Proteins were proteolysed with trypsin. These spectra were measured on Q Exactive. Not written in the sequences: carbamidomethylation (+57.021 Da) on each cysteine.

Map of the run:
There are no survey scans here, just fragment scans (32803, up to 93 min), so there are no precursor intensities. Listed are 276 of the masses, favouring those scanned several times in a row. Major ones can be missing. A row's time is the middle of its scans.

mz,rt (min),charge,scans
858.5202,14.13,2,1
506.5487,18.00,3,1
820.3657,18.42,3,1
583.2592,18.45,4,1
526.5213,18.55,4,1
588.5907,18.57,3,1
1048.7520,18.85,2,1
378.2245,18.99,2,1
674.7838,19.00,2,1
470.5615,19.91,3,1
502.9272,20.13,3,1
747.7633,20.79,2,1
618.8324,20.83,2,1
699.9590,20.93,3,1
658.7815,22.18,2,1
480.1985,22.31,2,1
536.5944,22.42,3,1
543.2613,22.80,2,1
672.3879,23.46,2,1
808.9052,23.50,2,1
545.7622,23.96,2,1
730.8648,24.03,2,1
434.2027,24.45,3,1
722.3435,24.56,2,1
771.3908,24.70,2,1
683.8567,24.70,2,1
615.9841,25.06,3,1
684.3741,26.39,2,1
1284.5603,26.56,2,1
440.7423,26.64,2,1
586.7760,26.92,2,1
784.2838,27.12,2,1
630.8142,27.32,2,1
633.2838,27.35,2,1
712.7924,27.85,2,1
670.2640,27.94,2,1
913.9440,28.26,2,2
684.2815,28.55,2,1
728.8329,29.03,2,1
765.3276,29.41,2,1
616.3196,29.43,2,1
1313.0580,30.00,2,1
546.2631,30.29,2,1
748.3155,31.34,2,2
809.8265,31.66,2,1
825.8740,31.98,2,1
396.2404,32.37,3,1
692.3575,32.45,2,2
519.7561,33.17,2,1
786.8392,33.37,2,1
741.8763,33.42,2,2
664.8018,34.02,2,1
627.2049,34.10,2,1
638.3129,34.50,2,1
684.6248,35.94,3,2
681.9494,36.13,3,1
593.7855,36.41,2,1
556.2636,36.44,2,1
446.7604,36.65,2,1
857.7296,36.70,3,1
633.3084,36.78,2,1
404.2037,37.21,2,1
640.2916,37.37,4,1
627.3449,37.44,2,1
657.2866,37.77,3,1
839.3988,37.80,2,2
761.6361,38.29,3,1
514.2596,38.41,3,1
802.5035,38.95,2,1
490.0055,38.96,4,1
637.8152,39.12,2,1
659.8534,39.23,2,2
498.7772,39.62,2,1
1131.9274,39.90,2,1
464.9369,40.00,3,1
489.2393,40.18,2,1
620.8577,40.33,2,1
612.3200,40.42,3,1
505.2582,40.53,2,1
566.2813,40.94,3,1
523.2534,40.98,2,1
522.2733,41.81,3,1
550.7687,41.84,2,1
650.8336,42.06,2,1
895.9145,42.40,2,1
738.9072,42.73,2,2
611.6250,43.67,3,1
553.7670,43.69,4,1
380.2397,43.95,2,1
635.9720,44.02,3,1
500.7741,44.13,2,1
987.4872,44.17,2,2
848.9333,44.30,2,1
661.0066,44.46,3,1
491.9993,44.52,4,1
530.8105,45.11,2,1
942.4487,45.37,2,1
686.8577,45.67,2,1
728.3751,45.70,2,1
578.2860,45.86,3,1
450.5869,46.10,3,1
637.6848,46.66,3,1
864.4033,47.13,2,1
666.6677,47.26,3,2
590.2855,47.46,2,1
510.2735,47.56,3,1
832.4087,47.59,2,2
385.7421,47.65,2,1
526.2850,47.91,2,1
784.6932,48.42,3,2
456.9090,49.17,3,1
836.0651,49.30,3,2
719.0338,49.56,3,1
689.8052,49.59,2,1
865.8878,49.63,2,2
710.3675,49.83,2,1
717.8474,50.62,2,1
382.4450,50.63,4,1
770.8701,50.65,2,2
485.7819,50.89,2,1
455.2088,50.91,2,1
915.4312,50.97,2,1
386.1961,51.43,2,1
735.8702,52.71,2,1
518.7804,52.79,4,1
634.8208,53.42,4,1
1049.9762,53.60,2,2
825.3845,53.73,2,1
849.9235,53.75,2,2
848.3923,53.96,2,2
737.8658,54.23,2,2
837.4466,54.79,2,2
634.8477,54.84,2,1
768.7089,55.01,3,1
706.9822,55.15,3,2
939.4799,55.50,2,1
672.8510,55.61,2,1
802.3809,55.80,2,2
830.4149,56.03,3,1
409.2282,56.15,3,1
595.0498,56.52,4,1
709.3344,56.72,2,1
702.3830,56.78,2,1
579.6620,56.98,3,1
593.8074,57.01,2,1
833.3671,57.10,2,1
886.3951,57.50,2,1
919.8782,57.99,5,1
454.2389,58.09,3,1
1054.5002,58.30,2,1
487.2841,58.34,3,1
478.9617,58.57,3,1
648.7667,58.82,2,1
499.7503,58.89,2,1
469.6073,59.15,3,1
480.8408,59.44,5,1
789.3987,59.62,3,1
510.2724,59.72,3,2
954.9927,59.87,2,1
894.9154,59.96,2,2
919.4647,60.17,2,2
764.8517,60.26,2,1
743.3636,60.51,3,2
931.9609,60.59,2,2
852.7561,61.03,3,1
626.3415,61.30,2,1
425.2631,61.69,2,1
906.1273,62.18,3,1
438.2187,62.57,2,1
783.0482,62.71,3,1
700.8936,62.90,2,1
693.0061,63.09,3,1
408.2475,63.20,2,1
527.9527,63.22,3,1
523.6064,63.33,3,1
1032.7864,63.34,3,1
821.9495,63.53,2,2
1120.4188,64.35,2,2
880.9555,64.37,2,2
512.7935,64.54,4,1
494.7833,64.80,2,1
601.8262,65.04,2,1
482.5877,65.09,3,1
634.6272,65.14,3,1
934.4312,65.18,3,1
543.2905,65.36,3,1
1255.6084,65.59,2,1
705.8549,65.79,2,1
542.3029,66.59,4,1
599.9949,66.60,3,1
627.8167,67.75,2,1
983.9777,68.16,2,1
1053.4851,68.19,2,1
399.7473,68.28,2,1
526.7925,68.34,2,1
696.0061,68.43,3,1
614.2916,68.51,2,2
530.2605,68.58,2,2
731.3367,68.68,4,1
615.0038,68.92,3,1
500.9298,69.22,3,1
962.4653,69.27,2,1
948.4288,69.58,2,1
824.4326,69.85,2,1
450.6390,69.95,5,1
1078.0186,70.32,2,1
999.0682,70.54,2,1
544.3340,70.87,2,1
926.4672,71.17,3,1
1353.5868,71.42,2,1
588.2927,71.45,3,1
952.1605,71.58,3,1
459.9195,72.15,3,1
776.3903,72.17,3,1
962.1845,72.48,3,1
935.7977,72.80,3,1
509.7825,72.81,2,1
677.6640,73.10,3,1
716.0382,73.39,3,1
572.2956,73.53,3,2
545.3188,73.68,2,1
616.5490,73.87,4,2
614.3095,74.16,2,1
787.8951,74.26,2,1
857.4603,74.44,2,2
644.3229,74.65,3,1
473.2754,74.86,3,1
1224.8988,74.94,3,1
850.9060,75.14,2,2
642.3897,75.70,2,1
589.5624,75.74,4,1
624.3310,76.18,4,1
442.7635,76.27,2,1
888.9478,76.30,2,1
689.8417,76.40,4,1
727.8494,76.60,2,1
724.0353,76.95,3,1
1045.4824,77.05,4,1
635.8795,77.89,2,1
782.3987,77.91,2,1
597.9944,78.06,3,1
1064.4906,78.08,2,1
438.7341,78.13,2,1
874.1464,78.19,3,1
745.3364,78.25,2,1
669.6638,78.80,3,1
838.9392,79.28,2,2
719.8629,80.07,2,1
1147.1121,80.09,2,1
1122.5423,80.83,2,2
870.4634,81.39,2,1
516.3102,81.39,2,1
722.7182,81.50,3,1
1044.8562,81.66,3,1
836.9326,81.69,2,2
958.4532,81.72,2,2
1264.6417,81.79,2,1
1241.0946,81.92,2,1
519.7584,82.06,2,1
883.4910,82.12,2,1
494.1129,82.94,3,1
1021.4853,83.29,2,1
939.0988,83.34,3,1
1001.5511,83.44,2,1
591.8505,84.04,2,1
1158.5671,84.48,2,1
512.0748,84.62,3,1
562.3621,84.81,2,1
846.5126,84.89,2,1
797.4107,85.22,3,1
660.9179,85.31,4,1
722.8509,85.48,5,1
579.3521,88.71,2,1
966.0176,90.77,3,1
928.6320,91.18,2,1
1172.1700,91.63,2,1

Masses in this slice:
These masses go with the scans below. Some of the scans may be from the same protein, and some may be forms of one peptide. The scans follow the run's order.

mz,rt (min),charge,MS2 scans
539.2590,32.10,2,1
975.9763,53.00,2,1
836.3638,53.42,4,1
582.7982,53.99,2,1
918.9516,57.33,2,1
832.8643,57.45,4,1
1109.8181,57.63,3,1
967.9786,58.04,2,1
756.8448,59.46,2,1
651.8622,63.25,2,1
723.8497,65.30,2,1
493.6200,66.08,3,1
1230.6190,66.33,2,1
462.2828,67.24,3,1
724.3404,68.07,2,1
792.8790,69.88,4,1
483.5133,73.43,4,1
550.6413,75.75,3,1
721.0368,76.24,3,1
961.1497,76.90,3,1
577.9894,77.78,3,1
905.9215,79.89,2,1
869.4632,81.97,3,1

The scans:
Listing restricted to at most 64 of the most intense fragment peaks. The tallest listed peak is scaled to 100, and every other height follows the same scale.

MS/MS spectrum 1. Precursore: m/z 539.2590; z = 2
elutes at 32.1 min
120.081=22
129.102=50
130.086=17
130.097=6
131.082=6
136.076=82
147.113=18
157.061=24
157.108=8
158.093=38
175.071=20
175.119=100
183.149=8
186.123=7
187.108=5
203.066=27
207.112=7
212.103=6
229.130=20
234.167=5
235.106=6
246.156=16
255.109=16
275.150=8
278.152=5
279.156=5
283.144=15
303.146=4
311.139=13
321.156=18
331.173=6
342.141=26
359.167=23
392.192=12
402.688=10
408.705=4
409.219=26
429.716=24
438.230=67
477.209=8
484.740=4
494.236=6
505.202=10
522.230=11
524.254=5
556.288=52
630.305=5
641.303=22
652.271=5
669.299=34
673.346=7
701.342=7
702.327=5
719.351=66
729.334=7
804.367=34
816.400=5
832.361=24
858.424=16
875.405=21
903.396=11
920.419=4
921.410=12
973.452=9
Interpreted peaks:
m/z 175.119: y1
m/z 136.076: imm Y
m/z 438.230: y6++
m/z 719.351: y5
m/z 556.288: y4
m/z 158.093: y1-NH3
m/z 804.367: a6
m/z 669.299: b5
m/z 203.066: b2
m/z 409.219: y3
m/z 342.141: b3-NH3
m/z 429.716: y6-NH3++
m/z 832.361: b6
m/z 359.167: b3
m/z 641.303: a5
m/z 120.081: imm F
m/z 875.405: a7
m/z 229.130: y2-NH3
m/z 175.071: a2
m/z 858.424: y6-NH3
m/z 246.156: y2
m/z 283.144: internal-YF-CO
m/z 311.139: internal-YF
m/z 392.192: y3-NH3
m/z 903.396: b7
m/z 522.230: b4
m/z 505.202: b4-NH3
m/z 973.452: y7-NH3
m/z 157.108: y1-H2O
m/z 207.112: internal-YA-CO
m/z 235.106: internal-YA
m/z 494.236: a4
m/z 331.173: a3
m/z 652.271: b5-NH3
m/z 630.305: internal-RYFY
m/z 702.327: y5-NH3
Top hit: SDRYFYAR, 99%

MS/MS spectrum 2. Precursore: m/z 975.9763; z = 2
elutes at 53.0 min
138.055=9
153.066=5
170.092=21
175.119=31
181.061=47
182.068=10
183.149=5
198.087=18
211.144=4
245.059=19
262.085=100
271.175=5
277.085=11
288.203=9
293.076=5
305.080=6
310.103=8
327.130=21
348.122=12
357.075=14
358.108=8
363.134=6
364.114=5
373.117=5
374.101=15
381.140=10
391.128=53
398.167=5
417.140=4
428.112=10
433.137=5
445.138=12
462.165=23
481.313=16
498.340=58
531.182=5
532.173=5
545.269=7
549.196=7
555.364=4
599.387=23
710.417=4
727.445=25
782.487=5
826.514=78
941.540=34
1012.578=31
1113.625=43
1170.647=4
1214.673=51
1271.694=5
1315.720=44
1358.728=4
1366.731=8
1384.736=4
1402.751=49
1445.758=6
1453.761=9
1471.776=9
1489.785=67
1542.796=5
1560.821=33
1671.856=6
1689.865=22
Interpreted peaks:
m/z 262.085: b2
m/z 826.514: y7
m/z 1489.785: y14
m/z 498.340: y4
m/z 391.128: b3
m/z 1214.673: y11
m/z 1402.751: y13
m/z 1315.720: y12
m/z 1113.625: y10
m/z 941.540: y8
m/z 1560.821: y15
m/z 1012.578: y9
m/z 175.119: y1
m/z 727.445: y6
m/z 462.165: b4
m/z 599.387: y5
m/z 1689.865: y16
m/z 327.130: b3-CH4SO
m/z 245.059: b2-NH3
m/z 198.087: b2-CH4SO
m/z 481.313: y4-NH3
m/z 374.101: b3-NH3
m/z 348.122: internal-M[Oxidation]EA
m/z 445.138: b4-NH3
m/z 277.085: internal-M[Oxidation]E
m/z 1471.776: y14-H2O
m/z 288.203: y2
m/z 549.196: b5
m/z 1671.856: y16-H2O
m/z 363.134: a3
m/z 398.167: b4-CH4SO
m/z 532.173: b5-NH3
m/z 373.117: b3-H2O
m/z 271.175: y2-NH3
m/z 531.182: b5-H2O
m/z 183.149: internal-PI-CO
m/z 710.417: y6-NH3
m/z 1384.736: y13-H2O
m/z 211.144: internal-PI
Top hit: NM[Oxidation]EASSTTTADVQTPILR, 99%

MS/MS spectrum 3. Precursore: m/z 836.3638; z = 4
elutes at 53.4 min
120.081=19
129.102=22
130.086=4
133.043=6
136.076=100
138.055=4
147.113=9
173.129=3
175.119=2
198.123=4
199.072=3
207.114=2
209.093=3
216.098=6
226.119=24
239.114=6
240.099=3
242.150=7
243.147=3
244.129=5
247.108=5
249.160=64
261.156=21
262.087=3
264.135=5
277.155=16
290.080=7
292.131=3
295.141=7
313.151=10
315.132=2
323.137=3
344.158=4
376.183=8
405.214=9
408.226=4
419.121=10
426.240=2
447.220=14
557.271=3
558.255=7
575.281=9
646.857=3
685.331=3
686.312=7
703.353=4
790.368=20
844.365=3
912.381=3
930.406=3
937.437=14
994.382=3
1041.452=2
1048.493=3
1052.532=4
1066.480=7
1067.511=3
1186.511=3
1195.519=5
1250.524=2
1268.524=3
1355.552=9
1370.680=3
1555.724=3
Interpreted peaks:
m/z 136.076: imm Y
m/z 249.160: a2
m/z 226.119: internal-PQ
m/z 129.102: y1-H2O
m/z 261.156: y2
m/z 790.368: y7
m/z 120.081: imm F
m/z 277.155: b2
m/z 447.220: y4
m/z 937.437: y8
m/z 313.151: internal-PQS
m/z 419.121: internal-CEE
m/z 1355.552: y11
m/z 405.214: b3
m/z 147.113: y1
m/z 575.281: y5
m/z 376.183: y3
m/z 290.080: internal-CE
m/z 558.255: y5-NH3
m/z 686.312: y6-NH3
m/z 295.141: internal-PQS-H2O
m/z 242.150: internal-LQ
m/z 1066.480: y9
m/z 216.098: internal-QS
m/z 133.043: imm C(cam)
m/z 1195.519: y10
m/z 264.135: internal-QY-CO
m/z 244.129: y2-NH3
m/z 198.123: internal-PQ-CO
m/z 344.158: internal-SQQ
m/z 130.086: y1-NH3
m/z 557.271: y5-H2O
m/z 262.087: internal-CE-CO
m/z 685.331: y6-H2O
m/z 292.131: internal-QY
m/z 243.147: y2-H2O
m/z 315.132: internal-QAD
Top hit: YLQYGSM[Oxidation]CHNKYPQSICEEFSQQADNK at M+1, 85%

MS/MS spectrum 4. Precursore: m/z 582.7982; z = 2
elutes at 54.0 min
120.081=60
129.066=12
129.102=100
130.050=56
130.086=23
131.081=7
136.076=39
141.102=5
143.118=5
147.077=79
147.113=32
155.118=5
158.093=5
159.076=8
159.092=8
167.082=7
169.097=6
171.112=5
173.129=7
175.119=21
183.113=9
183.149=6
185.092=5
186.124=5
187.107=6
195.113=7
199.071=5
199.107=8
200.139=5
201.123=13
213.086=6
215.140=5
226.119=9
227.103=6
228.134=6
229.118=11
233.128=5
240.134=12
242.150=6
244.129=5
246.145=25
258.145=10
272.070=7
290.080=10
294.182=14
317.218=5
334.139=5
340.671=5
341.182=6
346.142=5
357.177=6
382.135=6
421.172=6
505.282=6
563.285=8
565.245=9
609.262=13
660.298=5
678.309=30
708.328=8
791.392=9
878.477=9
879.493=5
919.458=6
Interpreted peaks:
m/z 147.077: y1
m/z 120.081: imm F
m/z 130.050: y1-NH3
m/z 678.309: b6
m/z 246.145: y2
m/z 129.066: y1-H2O
m/z 240.134: b2-H2O
m/z 229.118: y2-NH3
m/z 258.145: b2
m/z 791.392: b7
m/z 563.285: b5
m/z 919.458: b8
m/z 357.177: y3-NH3
m/z 228.134: y2-H2O
m/z 421.172: internal-SAFD
m/z 660.298: b6-H2O
m/z 334.139: internal-AFD
Top hit: KESAFDLQVQ, 99%

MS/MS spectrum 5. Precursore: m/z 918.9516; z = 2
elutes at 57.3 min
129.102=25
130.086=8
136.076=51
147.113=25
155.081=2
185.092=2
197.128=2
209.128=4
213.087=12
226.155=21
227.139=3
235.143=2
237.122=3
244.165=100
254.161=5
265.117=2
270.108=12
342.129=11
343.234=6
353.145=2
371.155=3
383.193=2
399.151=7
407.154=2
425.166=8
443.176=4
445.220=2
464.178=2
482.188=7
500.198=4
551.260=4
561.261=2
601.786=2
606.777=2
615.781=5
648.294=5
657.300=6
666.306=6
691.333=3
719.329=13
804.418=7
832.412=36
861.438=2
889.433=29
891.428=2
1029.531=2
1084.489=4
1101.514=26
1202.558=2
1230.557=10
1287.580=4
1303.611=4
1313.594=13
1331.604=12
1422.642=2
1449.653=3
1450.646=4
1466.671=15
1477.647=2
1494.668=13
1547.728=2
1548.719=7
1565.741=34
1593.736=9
Interpreted peaks:
m/z 244.165: y2
m/z 136.076: imm Y
m/z 832.412: b7
m/z 1565.741: y14-H2O
m/z 889.433: b8
m/z 1101.514: b10
m/z 129.102: y1-H2O
m/z 147.113: y1
m/z 226.155: y2-H2O
m/z 1466.671: a13
m/z 1494.668: b13
m/z 719.329: b6
m/z 1313.594: b12-H2O
m/z 1331.604: b12
m/z 213.087: internal-PD
m/z 270.108: internal-GPD
m/z 342.129: internal-PDE
m/z 1230.557: b11
m/z 1593.736: b14
m/z 130.086: y1-NH3
m/z 804.418: a7
m/z 399.151: internal-GPDE
m/z 343.234: y3
m/z 657.300: b12-H2O++
m/z 666.306: b12++
m/z 648.294: b5
m/z 615.781: b11++
m/z 254.161: b2
m/z 1303.611: a12
m/z 551.260: b10++
m/z 1084.489: b10-NH3
m/z 443.176: internal-PDET
m/z 237.122: internal-TY-CO
m/z 227.139: y2-NH3
m/z 691.333: a6
m/z 1477.647: b13-NH3
m/z 445.220: b8++
m/z 561.261: b4
m/z 197.128: internal-VP
m/z 383.193: internal-LGPD
m/z 155.081: internal-GP
m/z 265.117: internal-TY
m/z 861.438: a8
m/z 185.092: internal-PD-CO
m/z 1202.558: a11
m/z 606.777: b11-H2O++
Top hit: RPCFSALGPDETYVPK, 99%

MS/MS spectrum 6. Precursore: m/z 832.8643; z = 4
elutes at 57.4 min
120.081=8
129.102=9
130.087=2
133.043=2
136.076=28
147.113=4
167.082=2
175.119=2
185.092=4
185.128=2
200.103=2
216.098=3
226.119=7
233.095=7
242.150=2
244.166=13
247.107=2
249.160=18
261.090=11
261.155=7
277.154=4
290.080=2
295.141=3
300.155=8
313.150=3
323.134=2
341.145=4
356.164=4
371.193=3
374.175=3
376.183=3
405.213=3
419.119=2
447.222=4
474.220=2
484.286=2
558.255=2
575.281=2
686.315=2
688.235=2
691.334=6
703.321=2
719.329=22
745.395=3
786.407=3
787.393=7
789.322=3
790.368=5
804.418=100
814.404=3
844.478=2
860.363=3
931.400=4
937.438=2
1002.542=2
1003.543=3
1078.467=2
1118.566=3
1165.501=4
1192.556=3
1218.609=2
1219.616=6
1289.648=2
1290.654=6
Interpreted peaks:
m/z 136.076: imm Y
m/z 249.160: a2
m/z 129.102: y1-H2O
m/z 120.081: imm F
m/z 261.155: y2
m/z 790.368: y7
m/z 277.154: b2
m/z 147.113: y1
m/z 447.222: y4
m/z 376.183: y3
m/z 313.150: internal-PQS
m/z 405.213: b3
m/z 295.141: internal-PQS-H2O
m/z 575.281: y5
m/z 133.043: imm C(cam)
m/z 558.255: y5-NH3
m/z 686.315: y6-NH3
m/z 937.438: y8
m/z 130.087: y1-NH3
Top hit: YLQYGSMCHNKYPQSICEEFSQQADNK at M+3, 60%; alternatively YLQYGSMCHN[Deamidated]KYPQSICEEFSQQADNK at M+2, 25%; alternatively YLQYGSMCHNKYPQ[Deamidated]SICEEFSQQADNK at M+2, 5%
Either deamidation, or the instrument picked a heavier isotope.

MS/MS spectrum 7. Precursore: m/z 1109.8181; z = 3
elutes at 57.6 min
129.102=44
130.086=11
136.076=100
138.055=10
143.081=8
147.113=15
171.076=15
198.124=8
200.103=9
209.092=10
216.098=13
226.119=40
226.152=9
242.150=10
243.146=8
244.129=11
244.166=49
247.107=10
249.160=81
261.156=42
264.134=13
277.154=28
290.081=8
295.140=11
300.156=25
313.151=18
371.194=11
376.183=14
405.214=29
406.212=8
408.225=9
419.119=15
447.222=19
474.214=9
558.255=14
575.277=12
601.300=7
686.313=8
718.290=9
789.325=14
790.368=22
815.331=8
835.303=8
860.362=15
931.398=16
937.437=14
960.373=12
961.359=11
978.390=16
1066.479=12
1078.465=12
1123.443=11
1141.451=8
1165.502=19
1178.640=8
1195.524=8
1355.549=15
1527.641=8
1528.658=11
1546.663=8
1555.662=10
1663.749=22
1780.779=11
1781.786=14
Interpreted peaks:
m/z 136.076: imm Y
m/z 249.160: a2
m/z 129.102: y1-H2O
m/z 261.156: y2
m/z 226.119: internal-PQ
m/z 405.214: b3
m/z 277.154: b2
m/z 790.368: y7
m/z 447.222: y4
m/z 313.151: internal-PQS
m/z 1355.549: y11
m/z 147.113: y1
m/z 376.183: y3
m/z 937.437: y8
m/z 1781.786: y15 13C
m/z 558.255: y5-NH3
m/z 216.098: internal-QS
m/z 575.277: y5
m/z 1066.479: y9
m/z 1123.443: b9-NH3
m/z 244.129: y2-NH3
m/z 130.086: y1-NH3
m/z 295.140: internal-PQS-H2O
m/z 1780.779: y15
m/z 1555.662: y13
m/z 242.150: internal-LQ
m/z 200.103: internal-QA
m/z 686.313: y6-NH3
m/z 1527.641: b12-H2O
m/z 1195.524: y10
m/z 198.124: internal-PQ-CO
m/z 290.081: internal-CE
m/z 243.146: y2-H2O
Top hit: YLQYGSMCHNKYPQSICEEFSQQADNK at M+2, 95%

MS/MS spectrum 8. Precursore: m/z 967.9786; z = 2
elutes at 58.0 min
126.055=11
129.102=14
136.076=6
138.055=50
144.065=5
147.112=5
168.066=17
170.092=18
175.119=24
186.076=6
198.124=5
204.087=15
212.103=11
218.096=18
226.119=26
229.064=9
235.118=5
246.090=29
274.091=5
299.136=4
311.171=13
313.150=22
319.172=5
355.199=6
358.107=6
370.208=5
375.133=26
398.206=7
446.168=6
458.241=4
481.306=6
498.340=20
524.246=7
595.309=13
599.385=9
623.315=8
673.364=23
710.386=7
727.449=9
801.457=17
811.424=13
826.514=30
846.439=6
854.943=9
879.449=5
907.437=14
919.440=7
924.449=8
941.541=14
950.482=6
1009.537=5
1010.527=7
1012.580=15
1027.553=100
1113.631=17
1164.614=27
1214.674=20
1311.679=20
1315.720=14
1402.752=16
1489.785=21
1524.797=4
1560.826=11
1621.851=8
Compared with scan 2, this peptide measures about 16.00 Da lighter. The peaks in common include scan 2's y8, y9, y10, y11, y12, y13, y14 and y15. Moved by the same mass: scan 2's b2 to 246.090, b3 to 375.133, b4 to 446.168.
Interpreted peaks:
m/z 826.514: y7
m/z 246.090: b2
m/z 375.133: b3
m/z 175.119: y1
m/z 1489.785: y14
m/z 1214.674: y11
m/z 498.340: y4
m/z 218.096: a2
m/z 1113.631: y10
m/z 1402.752: y13
m/z 1012.580: y9
m/z 941.541: y8
m/z 1315.720: y12
m/z 1560.826: y15
m/z 229.064: b2-NH3
m/z 727.449: y6
m/z 599.385: y5
m/z 446.168: b4
m/z 358.107: b3-NH3
Top hit: NMEASSTTTADVQTPILR, 99%

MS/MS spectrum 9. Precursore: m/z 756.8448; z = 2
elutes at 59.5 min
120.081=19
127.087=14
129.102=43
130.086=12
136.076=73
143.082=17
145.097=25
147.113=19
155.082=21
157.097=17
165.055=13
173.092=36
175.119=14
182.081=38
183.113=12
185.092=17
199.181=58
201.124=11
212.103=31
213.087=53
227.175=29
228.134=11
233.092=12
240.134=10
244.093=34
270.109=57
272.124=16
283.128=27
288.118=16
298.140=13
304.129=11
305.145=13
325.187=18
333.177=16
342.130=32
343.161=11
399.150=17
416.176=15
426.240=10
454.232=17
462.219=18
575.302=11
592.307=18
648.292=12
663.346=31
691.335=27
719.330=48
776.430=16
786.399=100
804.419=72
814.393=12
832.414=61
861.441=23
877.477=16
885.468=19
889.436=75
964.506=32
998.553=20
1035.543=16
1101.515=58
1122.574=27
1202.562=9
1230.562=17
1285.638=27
Against scan 5, the neutral mass is about 324.21 Da lighter. Shared peaks include scan 5's b5, b6, b7, b8, b10 and b11.
Interpreted peaks:
m/z 889.436: b8
m/z 136.076: imm Y
m/z 804.419: a7
m/z 832.414: b7
m/z 1101.515: b10
m/z 270.109: internal-GPD
m/z 719.330: b6
m/z 182.081: y1
m/z 342.130: internal-PDE
m/z 691.335: a6
m/z 283.128: y2
m/z 861.441: a8
m/z 120.081: imm F
m/z 1230.562: b11
m/z 399.150: internal-GPDE
m/z 648.292: b5
m/z 1202.562: a11
Top hit: RPCFSALGPDETY, 99%

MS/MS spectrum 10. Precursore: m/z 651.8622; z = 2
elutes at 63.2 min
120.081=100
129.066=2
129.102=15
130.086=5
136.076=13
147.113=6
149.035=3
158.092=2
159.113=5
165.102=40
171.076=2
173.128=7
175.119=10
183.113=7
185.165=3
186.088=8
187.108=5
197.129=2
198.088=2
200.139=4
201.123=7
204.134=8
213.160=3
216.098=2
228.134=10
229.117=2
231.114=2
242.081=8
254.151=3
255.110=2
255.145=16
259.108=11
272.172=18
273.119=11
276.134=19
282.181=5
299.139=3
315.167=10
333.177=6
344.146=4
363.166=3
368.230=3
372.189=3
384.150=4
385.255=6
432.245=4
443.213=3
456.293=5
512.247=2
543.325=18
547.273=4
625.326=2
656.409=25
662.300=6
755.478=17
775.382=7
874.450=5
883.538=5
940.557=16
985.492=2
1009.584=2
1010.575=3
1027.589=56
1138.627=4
Interpreted peaks:
m/z 120.081: imm F
m/z 1027.589: y10
m/z 656.409: y6
m/z 276.134: b2
m/z 543.325: y5
m/z 272.172: y2
m/z 755.478: y7
m/z 940.557: y9
m/z 255.145: y2-NH3
m/z 259.108: b2-NH3
m/z 273.119: internal-QSG
m/z 228.134: internal-QV
m/z 175.119: y1
m/z 186.088: internal-GQ
m/z 201.123: internal-LS
m/z 183.113: internal-LS-H2O
m/z 173.128: internal-LS-CO
m/z 385.255: y3
m/z 883.538: y8
m/z 456.293: y4
m/z 282.181: internal-ALP
m/z 1138.627: y11-NH3
m/z 200.139: internal-QV-CO
m/z 372.189: internal-SGQV
m/z 213.160: internal-VL
m/z 368.230: y3-NH3
m/z 185.165: internal-VL-CO
m/z 363.166: b3
m/z 1009.584: y10-H2O
m/z 255.110: internal-QSG-H2O
m/z 158.092: y1-NH3
m/z 198.088: internal-QS-H2O
m/z 216.098: internal-QS
Top hit: FQSGQVLSALPR, 99%

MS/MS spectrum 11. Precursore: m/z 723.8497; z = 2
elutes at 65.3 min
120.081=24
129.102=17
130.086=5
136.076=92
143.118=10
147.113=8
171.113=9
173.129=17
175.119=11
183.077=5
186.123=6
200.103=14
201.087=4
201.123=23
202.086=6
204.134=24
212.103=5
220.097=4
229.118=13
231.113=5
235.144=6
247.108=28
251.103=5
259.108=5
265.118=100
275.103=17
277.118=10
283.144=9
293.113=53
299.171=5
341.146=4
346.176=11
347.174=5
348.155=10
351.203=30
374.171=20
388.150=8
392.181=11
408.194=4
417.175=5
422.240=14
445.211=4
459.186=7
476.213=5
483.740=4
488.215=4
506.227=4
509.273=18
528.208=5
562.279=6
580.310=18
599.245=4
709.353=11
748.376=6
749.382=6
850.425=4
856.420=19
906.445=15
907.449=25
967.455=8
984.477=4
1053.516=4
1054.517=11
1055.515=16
Interpreted peaks:
m/z 265.118: a2
m/z 136.076: imm Y
m/z 293.113: b2
m/z 351.203: y3
m/z 204.134: y2
m/z 120.081: imm F
m/z 374.171: b3-H2O
m/z 856.420: y8
m/z 509.273: y5
m/z 580.310: y6
m/z 129.102: y1-H2O
m/z 275.103: b2-H2O
m/z 1055.515: y10
m/z 422.240: y4
m/z 200.103: internal-AQ
m/z 346.176: y7-H2O++
m/z 709.353: y7
m/z 392.181: b3
m/z 277.118: internal-FE
m/z 143.118: internal-VA-CO
m/z 348.155: internal-FEA
m/z 171.113: internal-VA
m/z 147.113: y1
m/z 967.455: y9-NH3
m/z 186.123: y2-H2O
m/z 130.086: y1-NH3
m/z 347.174: internal-AQF
m/z 476.213: internal-AQFE
m/z 183.077: internal-EA-H2O
m/z 259.108: internal-FE-H2O
m/z 299.171: internal-VAQ
m/z 483.740: y9-H2O++
m/z 984.477: y9
m/z 445.211: b4-H2O
m/z 201.087: internal-EA
Top hit: EYVAQFEASAFGK, 99%

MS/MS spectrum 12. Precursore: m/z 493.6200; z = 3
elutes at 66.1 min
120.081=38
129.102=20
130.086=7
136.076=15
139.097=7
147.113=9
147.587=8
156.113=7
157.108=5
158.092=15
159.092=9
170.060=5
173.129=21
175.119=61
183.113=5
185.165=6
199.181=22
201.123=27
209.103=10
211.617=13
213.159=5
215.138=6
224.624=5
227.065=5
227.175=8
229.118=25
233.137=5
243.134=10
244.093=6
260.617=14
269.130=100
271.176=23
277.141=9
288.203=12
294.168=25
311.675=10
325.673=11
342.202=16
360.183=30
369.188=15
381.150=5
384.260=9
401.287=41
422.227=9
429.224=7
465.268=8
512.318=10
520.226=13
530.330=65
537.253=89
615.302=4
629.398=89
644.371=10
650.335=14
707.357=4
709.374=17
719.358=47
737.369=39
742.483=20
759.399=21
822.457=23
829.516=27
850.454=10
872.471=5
Interpreted peaks:
m/z 269.130: b4++
m/z 629.398: y5
m/z 537.253: b4
m/z 530.330: y4
m/z 175.119: y1
m/z 719.358: b6-H2O
m/z 401.287: y3
m/z 737.369: b6
m/z 360.183: b6-H2O++
m/z 829.516: y7
m/z 201.123: internal-LS
m/z 229.118: internal-DL
m/z 294.168: b2
m/z 271.176: y2-NH3
m/z 822.457: a7
m/z 199.181: internal-LL-CO
m/z 173.129: internal-LS-CO
m/z 742.483: y6
m/z 709.374: a6
m/z 342.202: internal-IVE
m/z 158.092: y1-NH3
m/z 369.188: b6++
m/z 260.617: b4-NH3++
m/z 650.335: b5
m/z 520.226: b4-NH3
m/z 211.617: b3++
m/z 288.203: y2
m/z 325.673: b5++
m/z 512.318: y4-H2O
m/z 850.454: b7
m/z 243.134: internal-EL
m/z 422.227: b3
m/z 277.141: b2-NH3
m/z 384.260: y3-NH3
m/z 227.175: internal-LL
m/z 147.587: b2++
m/z 215.138: internal-EL-CO
m/z 185.165: internal-IV-CO
m/z 244.093: internal-QD
m/z 213.159: internal-IV
m/z 157.108: y1-H2O
m/z 381.150: internal-HQD
m/z 183.113: internal-LS-H2O
Top hit: RHQDLSIVELLR, 99%

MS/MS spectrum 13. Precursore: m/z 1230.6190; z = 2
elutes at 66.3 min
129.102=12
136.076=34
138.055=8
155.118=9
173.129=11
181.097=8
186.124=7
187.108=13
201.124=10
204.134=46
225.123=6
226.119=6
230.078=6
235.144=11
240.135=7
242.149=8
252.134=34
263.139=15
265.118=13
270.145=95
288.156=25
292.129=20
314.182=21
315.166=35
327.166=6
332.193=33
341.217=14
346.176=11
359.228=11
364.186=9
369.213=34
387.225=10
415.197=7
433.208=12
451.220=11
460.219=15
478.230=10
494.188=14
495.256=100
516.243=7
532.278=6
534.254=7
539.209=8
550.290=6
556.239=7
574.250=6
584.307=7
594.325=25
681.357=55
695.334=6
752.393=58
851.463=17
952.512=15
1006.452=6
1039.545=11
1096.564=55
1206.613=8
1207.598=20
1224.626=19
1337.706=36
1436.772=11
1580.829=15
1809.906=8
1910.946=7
Interpreted peaks:
m/z 495.256: y4
m/z 270.145: b3-H2O
m/z 752.393: y7
m/z 681.357: y6
m/z 1096.564: y11
m/z 204.134: y2
m/z 1337.706: y13
m/z 315.166: y3-NH3
m/z 369.213: b4-H2O
m/z 136.076: imm Y
m/z 332.193: y3
m/z 288.156: b3
m/z 594.325: y5
m/z 314.182: y3-H2O
m/z 1207.598: y12-NH3
m/z 292.129: internal-YQ
m/z 1224.626: y12
m/z 851.463: y8
m/z 952.512: y9
m/z 1580.829: y16
m/z 263.139: internal-VY
m/z 494.188: internal-YTND
m/z 341.217: internal-VLQ
m/z 187.108: b2
m/z 265.118: internal-YT
m/z 129.102: y1-H2O
m/z 173.129: internal-TV-CO
m/z 451.220: internal-STVY
m/z 359.228: a4
m/z 235.144: internal-VY-CO
m/z 1039.545: y10
m/z 1436.772: y14
m/z 346.176: internal-TVY-H2O
m/z 478.230: y4-NH3
m/z 387.225: b4
m/z 201.124: internal-TV
m/z 364.186: internal-TVY
m/z 242.149: internal-LQ
m/z 1809.906: y18
m/z 1206.613: y12-H2O
m/z 1910.946: y19
m/z 186.124: y2-H2O
m/z 532.278: b5-H2O
m/z 1006.452: b10-H2O
m/z 230.078: internal-ND
m/z 550.290: b5
Top hit: VSTVYTNDGSVLQGSTVASVYQGK, 99%

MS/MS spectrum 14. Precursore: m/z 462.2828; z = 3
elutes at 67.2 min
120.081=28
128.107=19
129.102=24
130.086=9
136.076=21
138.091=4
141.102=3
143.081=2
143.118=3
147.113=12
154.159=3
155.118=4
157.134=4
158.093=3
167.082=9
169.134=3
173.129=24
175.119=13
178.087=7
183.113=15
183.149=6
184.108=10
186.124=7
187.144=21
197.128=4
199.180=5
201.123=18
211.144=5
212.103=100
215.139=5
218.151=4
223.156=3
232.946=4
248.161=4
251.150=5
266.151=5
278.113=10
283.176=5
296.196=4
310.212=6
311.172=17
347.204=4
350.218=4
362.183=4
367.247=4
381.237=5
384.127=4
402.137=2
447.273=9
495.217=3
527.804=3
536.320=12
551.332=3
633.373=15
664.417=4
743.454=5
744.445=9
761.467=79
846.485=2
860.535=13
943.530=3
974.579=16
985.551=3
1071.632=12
Interpreted peaks:
m/z 212.103: internal-PN
m/z 761.467: y6
m/z 120.081: imm F
m/z 129.102: y1-H2O
m/z 173.129: a2
m/z 187.144: internal-TI-CO
m/z 201.123: b2
m/z 311.172: internal-PNV
m/z 974.579: y8
m/z 183.113: b2-H2O
m/z 860.535: y7
m/z 147.113: y1
m/z 536.320: y9++
m/z 1071.632: y9
m/z 184.108: internal-PN-CO
m/z 130.086: y1-NH3
m/z 744.445: y6-NH3
m/z 183.149: internal-IP-CO
m/z 310.212: internal-VPI
m/z 211.144: internal-IP
m/z 381.237: y6++
m/z 215.139: internal-TI
m/z 743.454: y6-H2O
m/z 367.247: internal-PIR
m/z 197.128: internal-VP
m/z 248.161: y2
m/z 664.417: y5
m/z 296.196: b3-H2O
m/z 169.134: internal-VP-CO
m/z 527.804: y9-NH3++
m/z 551.332: y4
Top hit: VTIPNVPIRFTK, 99%

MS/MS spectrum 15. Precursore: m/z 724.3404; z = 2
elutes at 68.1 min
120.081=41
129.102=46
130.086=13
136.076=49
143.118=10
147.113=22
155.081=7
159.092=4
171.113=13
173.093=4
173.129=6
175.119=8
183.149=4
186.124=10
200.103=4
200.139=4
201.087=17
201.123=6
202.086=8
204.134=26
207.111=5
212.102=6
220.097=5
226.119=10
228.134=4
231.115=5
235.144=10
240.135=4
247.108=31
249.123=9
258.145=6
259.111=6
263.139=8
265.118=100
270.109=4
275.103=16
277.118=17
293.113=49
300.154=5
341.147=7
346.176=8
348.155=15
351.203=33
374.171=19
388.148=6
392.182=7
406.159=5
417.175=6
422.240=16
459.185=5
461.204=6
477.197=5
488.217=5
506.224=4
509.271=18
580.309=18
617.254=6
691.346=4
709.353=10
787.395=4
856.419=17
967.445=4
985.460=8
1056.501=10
Against scan 11, the neutral mass is about 0.98 Da heavier. Recurring here: that scan's y1, y2, y3, y4, y5, y6, y7 and y8. Shifted by that mass: that scan's y9 to 985.460, y10 to 1056.501.
Interpreted peaks:
m/z 265.118: a2
m/z 293.113: b2
m/z 136.076: imm Y
m/z 129.102: y1-H2O
m/z 120.081: imm F
m/z 351.203: y3
m/z 204.134: y2
m/z 147.113: y1
m/z 374.171: b3-H2O
m/z 509.271: y5
m/z 580.309: y6
m/z 201.087: internal-AQ[Deamidated]
m/z 856.419: y8
m/z 277.118: internal-Q[Deamidated]F
m/z 422.240: y4
m/z 275.103: b2-H2O
m/z 348.155: internal-AQ[Deamidated]F
m/z 130.086: y1-NH3
m/z 171.113: internal-VA
m/z 1056.501: y10
m/z 709.353: y7
m/z 186.124: y2-H2O
m/z 235.144: internal-YV-CO
m/z 143.118: internal-VA-CO
m/z 249.123: internal-Q[Deamidated]F-CO
m/z 346.176: y7-H2O++
m/z 985.460: y9
m/z 263.139: internal-YV
m/z 392.182: b3
m/z 388.148: internal-Q[Deamidated]FE-H2O
m/z 300.154: internal-VAQ[Deamidated]
m/z 477.197: internal-AQ[Deamidated]FE
m/z 406.159: internal-Q[Deamidated]FE
m/z 173.093: internal-AQ[Deamidated]-CO
m/z 691.346: y7-H2O
m/z 967.445: y9-H2O
Top hit: EYVAQ[Deamidated]FEASAFGK, 99%

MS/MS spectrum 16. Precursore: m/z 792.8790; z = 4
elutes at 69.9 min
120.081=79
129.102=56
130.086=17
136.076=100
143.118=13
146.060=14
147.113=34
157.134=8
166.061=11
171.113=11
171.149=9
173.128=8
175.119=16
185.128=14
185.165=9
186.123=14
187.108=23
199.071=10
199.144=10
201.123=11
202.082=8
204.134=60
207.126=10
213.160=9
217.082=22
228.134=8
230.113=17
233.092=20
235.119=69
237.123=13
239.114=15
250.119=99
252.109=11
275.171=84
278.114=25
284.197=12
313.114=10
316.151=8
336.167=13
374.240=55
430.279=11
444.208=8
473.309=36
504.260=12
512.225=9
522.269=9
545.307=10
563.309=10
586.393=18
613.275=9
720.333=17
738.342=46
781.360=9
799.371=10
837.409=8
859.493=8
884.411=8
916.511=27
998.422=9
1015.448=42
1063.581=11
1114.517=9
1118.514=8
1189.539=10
Interpreted peaks:
m/z 136.076: imm Y
m/z 250.119: a2
m/z 275.171: y3
m/z 120.081: imm F
m/z 235.119: internal-PH
m/z 204.134: y2
m/z 129.102: y1-H2O
m/z 374.240: y4
m/z 1015.448: b9
m/z 473.309: y5
m/z 147.113: y1
m/z 916.511: y10
m/z 278.114: b2
m/z 187.108: y2-NH3
m/z 217.082: internal-TD
m/z 586.393: y6
m/z 130.086: y1-NH3
m/z 720.333: b13-H2O++
m/z 230.113: internal-TQ
m/z 239.114: internal-HT
m/z 186.123: y2-H2O
m/z 336.167: internal-PHT
m/z 143.118: internal-VA-CO
m/z 252.109: internal-HN
m/z 171.113: internal-VA
m/z 201.123: internal-VT
m/z 1063.581: y11
m/z 207.126: internal-PH-CO
m/z 199.071: internal-TD-H2O
m/z 199.144: internal-VV
m/z 799.371: b7
m/z 522.269: internal-PHTSV
m/z 171.149: internal-VV-CO
m/z 1114.517: b10
m/z 613.275: b5
m/z 998.422: b9-NH3
m/z 213.160: internal-IV
m/z 185.165: internal-IV-CO
m/z 512.225: b4
m/z 781.360: b7-H2O
m/z 202.082: internal-NS
m/z 173.128: internal-VT-CO
m/z 859.493: y9
m/z 316.151: internal-VTD
m/z 228.134: internal-VAG
m/z 444.208: internal-DVTQ
Top hit: NYPHTSVTDVTQNSFHNYFGGSEIVVAGK, 99%

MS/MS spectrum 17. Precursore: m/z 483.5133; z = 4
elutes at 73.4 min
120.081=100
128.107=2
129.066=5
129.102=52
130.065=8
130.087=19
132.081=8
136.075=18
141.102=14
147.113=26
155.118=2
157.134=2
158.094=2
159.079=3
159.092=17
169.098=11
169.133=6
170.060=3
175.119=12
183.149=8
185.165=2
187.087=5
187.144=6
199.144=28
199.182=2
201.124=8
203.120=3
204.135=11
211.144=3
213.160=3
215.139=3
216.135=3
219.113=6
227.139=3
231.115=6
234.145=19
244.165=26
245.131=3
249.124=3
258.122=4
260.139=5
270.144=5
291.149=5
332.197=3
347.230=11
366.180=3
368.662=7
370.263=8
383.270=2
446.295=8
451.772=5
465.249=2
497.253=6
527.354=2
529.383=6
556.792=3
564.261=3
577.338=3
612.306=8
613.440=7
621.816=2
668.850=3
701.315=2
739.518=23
Interpreted peaks:
m/z 120.081: imm F
m/z 129.102: y1-H2O
m/z 147.113: y1
m/z 234.145: y2
m/z 130.087: y1-NH3
m/z 141.102: a2
m/z 169.098: b2
m/z 347.230: y3
m/z 612.306: b11-H2O++
m/z 446.295: y4
m/z 497.253: b9++
m/z 270.144: b3
m/z 668.850: b12-H2O++
m/z 215.139: y4-NH3++
m/z 577.338: y5
m/z 216.135: y2-H2O
Top hit: PATKDEITHFTIMVLSK, 99%

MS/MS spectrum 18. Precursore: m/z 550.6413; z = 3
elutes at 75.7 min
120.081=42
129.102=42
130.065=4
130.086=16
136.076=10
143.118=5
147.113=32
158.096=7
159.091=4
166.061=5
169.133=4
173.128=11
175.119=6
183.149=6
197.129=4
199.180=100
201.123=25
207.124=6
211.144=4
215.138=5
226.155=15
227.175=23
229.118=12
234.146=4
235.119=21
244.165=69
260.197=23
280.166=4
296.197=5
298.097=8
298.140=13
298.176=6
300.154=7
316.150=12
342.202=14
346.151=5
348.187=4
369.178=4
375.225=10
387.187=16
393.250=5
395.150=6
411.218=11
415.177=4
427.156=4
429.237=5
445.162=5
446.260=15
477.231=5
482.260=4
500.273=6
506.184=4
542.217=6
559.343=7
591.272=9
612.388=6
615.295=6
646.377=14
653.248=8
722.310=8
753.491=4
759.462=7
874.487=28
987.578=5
Interpreted peaks:
m/z 199.180: a2
m/z 244.165: y2
m/z 129.102: y1-H2O
m/z 120.081: imm F
m/z 147.113: y1
m/z 227.175: b2
m/z 130.086: y1-NH3
m/z 226.155: y2-H2O
m/z 542.217: internal-PHCF
m/z 395.150: internal-PHC
m/z 298.176: internal-PLS
m/z 445.162: internal-HCF
m/z 280.166: internal-PLS-H2O
m/z 753.491: y7
Top hit: LLEPHCFPLSLVPK, 90%
Probably mixed in: IIDISIADLK [z=2] - y2 260.197, b3 342.202, y3 375.225, y4 446.260, y5 559.343, y6 646.377, y7 759.462, y8 874.487, y9 987.578

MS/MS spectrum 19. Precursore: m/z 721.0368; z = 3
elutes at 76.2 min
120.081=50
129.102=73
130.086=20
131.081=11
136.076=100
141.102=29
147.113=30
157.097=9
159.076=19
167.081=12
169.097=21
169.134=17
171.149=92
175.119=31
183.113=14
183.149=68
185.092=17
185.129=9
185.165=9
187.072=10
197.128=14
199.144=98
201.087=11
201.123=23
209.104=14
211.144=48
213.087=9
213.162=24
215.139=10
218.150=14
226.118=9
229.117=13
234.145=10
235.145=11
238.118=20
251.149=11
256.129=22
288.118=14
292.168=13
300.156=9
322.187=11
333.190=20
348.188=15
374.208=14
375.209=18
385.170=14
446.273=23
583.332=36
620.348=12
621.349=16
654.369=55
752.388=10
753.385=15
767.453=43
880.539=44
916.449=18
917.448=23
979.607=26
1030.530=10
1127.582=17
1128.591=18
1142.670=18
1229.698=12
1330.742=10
Interpreted peaks:
m/z 136.076: imm Y
m/z 654.369: y6
m/z 880.539: y8
m/z 767.453: y7
m/z 583.332: y5
m/z 175.119: y1
m/z 141.102: a2
m/z 979.607: y9
m/z 446.273: y4
m/z 256.129: b3
m/z 169.097: b2
m/z 333.190: y3
m/z 238.118: b3-H2O
m/z 1142.670: y10
m/z 288.118: internal-SAE
m/z 385.170: internal-PSAE
m/z 292.168: y5++
m/z 1229.698: y11
m/z 322.187: internal-LAH
m/z 1330.742: y12
m/z 300.156: internal-AEV
Top hit: APSAEVEM[Oxidation]TSYVLLAHLSAR, 99%

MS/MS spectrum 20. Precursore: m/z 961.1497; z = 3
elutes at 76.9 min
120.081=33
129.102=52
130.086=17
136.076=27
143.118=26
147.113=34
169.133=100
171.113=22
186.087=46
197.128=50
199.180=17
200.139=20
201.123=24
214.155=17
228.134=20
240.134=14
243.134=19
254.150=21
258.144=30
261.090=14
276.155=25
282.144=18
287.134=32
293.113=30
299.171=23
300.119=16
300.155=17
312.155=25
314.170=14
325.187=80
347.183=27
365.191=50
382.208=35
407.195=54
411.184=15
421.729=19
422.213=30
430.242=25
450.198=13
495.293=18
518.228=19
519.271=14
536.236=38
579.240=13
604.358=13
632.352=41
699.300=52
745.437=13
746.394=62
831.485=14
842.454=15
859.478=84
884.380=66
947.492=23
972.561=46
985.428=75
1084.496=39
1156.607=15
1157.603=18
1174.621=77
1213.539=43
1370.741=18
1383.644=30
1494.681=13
Interpreted peaks:
m/z 169.133: internal-PV-CO
m/z 859.478: b8
m/z 325.187: internal-PLN
m/z 1174.621: b11
m/z 985.428: y8
m/z 884.380: y7
m/z 746.394: b7
m/z 407.195: y3
m/z 129.102: y1-H2O
m/z 699.300: y5
m/z 365.191: b3
m/z 197.128: internal-PV
m/z 186.087: internal-QG
m/z 972.561: b9
m/z 1213.539: y10
m/z 632.352: b6
m/z 1084.496: y9
m/z 536.236: y4
m/z 382.208: internal-GPLN
m/z 147.113: y1
m/z 287.134: internal-TGQ
m/z 422.213: b4
m/z 293.113: internal-YE
m/z 258.144: y2-H2O
m/z 1383.644: y12
m/z 347.183: b3-H2O
m/z 136.076: imm Y
m/z 143.118: internal-GI-CO
m/z 276.155: y2
m/z 312.155: internal-DPV
m/z 430.242: b8++
m/z 201.123: internal-IS
m/z 299.171: internal-QGI
m/z 171.113: internal-GI
m/z 200.139: a2
m/z 228.134: b2
m/z 421.729: b8-NH3++
m/z 243.134: internal-IE
m/z 518.228: y4-H2O
m/z 1157.603: b11-NH3
m/z 282.144: internal-GIE-H2O
m/z 1370.741: b13
m/z 495.293: internal-PVQGI
m/z 300.155: internal-GIE
m/z 130.086: y1-NH3
m/z 300.119: internal-SDP
m/z 1156.607: b11-H2O
m/z 842.454: b8-NH3
m/z 831.485: a8
m/z 261.090: internal-EM
m/z 519.271: b5
m/z 1494.681: y13-NH3
m/z 450.198: internal-TGQY
m/z 604.358: a6
Top hit: NIHGPLNLISDPVQGIEVTGQYEMEK, 99%

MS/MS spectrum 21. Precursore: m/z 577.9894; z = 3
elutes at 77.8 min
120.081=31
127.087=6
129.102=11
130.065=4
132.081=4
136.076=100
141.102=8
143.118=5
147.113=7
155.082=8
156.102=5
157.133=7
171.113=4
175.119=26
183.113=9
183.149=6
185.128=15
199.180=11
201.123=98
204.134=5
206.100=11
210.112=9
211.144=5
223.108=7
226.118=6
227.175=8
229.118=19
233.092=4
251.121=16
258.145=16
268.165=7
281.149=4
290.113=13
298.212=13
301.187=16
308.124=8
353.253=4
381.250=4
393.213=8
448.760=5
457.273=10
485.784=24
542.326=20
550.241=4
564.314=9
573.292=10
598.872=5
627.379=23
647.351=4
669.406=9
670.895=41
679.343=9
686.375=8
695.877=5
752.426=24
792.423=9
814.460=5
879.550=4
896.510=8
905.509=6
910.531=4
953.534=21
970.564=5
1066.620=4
Interpreted peaks:
m/z 136.076: imm Y
m/z 201.123: a2
m/z 670.895: y12++
m/z 175.119: y1
m/z 485.784: y8++
m/z 752.426: y13++
m/z 627.379: y11++
m/z 953.534: y8-NH3
m/z 542.326: y9++
m/z 229.118: b2
m/z 258.145: internal-SGL
m/z 290.113: internal-YSG-H2O
m/z 199.180: internal-LI-CO
m/z 573.292: y4-NH3
m/z 457.273: y7++
m/z 686.375: y5-NH3
m/z 308.124: internal-YSG
m/z 227.175: internal-LI
m/z 155.082: internal-GP
m/z 896.510: y7-NH3
m/z 268.165: internal-IGP
m/z 183.149: internal-PL-CO
m/z 127.087: internal-GP-CO
m/z 211.144: internal-PL
m/z 143.118: internal-GL-CO
m/z 598.872: y10++
m/z 448.760: y7-NH3++
m/z 970.564: y8
m/z 381.250: internal-LIGP
m/z 1066.620: y9-NH3
m/z 171.113: internal-GL
Top hit: DLYSGLIGPLIVCRR, 99%
Probably mixed in: MFPPM[Oxidation]AHILDLFER [z=3] - y4 564.314, y5 679.343, y6 792.423, y7 905.509

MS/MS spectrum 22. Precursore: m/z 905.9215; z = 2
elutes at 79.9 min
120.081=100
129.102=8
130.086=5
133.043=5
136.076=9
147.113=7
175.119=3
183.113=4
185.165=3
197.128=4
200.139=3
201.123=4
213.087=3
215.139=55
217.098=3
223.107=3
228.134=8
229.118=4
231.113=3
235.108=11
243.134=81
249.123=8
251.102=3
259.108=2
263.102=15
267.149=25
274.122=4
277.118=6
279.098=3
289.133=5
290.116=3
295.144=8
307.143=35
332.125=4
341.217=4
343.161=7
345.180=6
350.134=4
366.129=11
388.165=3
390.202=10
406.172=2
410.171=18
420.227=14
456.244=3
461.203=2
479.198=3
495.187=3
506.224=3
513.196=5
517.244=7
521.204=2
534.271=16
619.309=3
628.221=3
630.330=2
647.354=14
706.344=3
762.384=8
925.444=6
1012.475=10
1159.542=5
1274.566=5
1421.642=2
Interpreted peaks:
m/z 120.081: imm F
m/z 243.134: b2
m/z 215.139: a2
m/z 307.143: y2
m/z 267.149: internal-FF-CO
m/z 410.171: internal-FFD
m/z 534.271: y4
m/z 263.102: internal-FD
m/z 420.227: y3
m/z 647.354: y5
m/z 366.129: internal-SYD
m/z 235.108: internal-FS
m/z 390.202: b3
m/z 1012.475: y8
m/z 136.076: imm Y
m/z 249.123: internal-EF-CO
m/z 228.134: internal-LN
m/z 295.144: internal-FF
m/z 762.384: y6
m/z 129.102: y1-H2O
m/z 343.161: internal-DLN
m/z 147.113: y1
m/z 517.244: y4-NH3
m/z 925.444: y7
m/z 277.118: internal-EF
m/z 1274.566: y10
m/z 1159.542: y9
m/z 513.196: internal-DFSY
m/z 289.133: y2-H2O
m/z 133.043: imm C(cam)
m/z 130.086: y1-NH3
m/z 274.122: internal-LC
m/z 332.125: internal-DFS-H2O
m/z 350.134: internal-DFS
m/z 341.217: internal-LNL
m/z 201.123: internal-DL-CO
m/z 229.118: internal-DL
m/z 279.098: internal-YD
m/z 388.165: internal-NLC
m/z 456.244: internal-DLNL
m/z 506.224: internal-YDLN
m/z 290.116: y2-NH3
m/z 200.139: internal-LN-CO
m/z 223.107: internal-SY-CO
m/z 251.102: internal-SY
m/z 217.098: internal-FS-H2O
m/z 1421.642: y11
m/z 259.108: internal-EF-H2O
m/z 630.330: y5-NH3
Top hit: LEFFDFSYDLNLCK, 99%

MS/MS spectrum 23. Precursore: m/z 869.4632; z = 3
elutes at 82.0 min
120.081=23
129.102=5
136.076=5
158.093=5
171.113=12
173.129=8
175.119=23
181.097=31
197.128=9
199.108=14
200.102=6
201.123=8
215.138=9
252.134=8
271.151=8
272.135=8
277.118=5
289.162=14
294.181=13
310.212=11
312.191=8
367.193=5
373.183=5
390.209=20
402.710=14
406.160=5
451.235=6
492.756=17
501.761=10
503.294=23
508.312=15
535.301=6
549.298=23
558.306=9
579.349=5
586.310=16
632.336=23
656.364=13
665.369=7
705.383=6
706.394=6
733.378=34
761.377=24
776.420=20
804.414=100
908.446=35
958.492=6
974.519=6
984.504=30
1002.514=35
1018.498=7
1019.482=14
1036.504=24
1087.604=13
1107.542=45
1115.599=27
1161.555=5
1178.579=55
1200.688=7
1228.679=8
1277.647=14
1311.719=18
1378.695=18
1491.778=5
Interpreted peaks:
m/z 804.414: b7
m/z 1178.579: y10
m/z 1107.542: y9
m/z 1002.514: b9
m/z 908.446: y7
m/z 733.378: b6
m/z 181.097: internal-PT-H2O
m/z 984.504: b9-H2O
m/z 1115.599: b10
m/z 761.377: y6
m/z 1036.504: y8
m/z 175.119: y1
m/z 120.081: imm F
m/z 632.336: y5
m/z 549.298: b10-H2O++
m/z 503.294: y4
m/z 776.420: a7
m/z 390.209: y3
m/z 1378.695: y12
m/z 1311.719: b12-H2O
m/z 492.756: b9-H2O++
m/z 586.310: b5
m/z 402.710: b7++
m/z 1277.647: y11
m/z 289.162: y2
m/z 199.108: internal-PT
m/z 1019.482: y8-NH3
m/z 656.364: b12-H2O++
m/z 294.181: internal-PTL-H2O
m/z 1087.604: a10
m/z 171.113: internal-VA
m/z 501.761: b9++
m/z 197.128: internal-TL-H2O
m/z 558.306: b10++
m/z 215.138: internal-TL
m/z 1228.679: b11
m/z 173.129: internal-TV-CO
m/z 312.191: internal-PTL
m/z 201.123: internal-TV
m/z 272.135: y2-NH3
m/z 271.151: b2
m/z 1200.688: a11
m/z 1018.498: y8-H2O
m/z 665.369: b12++
m/z 200.102: internal-AQ
m/z 974.519: a9
m/z 705.383: a6
m/z 451.235: b8++
m/z 706.394: b13-NH3++
m/z 406.160: internal-FEE
m/z 373.183: y3-NH3
m/z 1161.555: y10-NH3
m/z 158.093: y1-NH3
m/z 367.193: b6++
m/z 277.118: internal-FE
m/z 1491.778: y13
Top hit: RNPFAFAPTLLTVAAQFEELTNR, 99%

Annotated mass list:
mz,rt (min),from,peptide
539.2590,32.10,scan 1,SDRYFYAR
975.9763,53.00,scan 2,NM[Oxidation]EASSTTTADVQTPILR
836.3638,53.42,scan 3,YLQYGSM[Oxidation]CHNKYPQSICEEFSQQADNK at M+1
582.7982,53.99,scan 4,KESAFDLQVQ
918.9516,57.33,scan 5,RPCFSALGPDETYVPK
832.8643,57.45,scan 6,YLQYGSMCHNKYPQSICEEFSQQADNK at M+3 (uncertain)
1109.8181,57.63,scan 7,YLQYGSMCHNKYPQSICEEFSQQADNK at M+2
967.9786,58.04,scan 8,NMEASSTTTADVQTPILR
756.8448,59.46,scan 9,RPCFSALGPDETY
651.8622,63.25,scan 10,FQSGQVLSALPR
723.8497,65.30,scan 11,EYVAQFEASAFGK
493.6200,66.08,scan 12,RHQDLSIVELLR
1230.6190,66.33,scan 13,VSTVYTNDGSVLQGSTVASVYQGK
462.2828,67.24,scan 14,VTIPNVPIRFTK
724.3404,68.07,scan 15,EYVAQ[Deamidated]FEASAFGK
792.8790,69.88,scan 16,NYPHTSVTDVTQNSFHNYFGGSEIVVAGK
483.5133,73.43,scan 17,PATKDEITHFTIMVLSK
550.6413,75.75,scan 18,LLEPHCFPLSLVPK
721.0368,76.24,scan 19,APSAEVEM[Oxidation]TSYVLLAHLSAR
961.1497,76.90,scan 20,NIHGPLNLISDPVQGIEVTGQYEMEK
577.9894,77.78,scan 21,DLYSGLIGPLIVCRR
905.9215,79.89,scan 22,LEFFDFSYDLNLCK
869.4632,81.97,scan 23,RNPFAFAPTLLTVAAQFEELTNR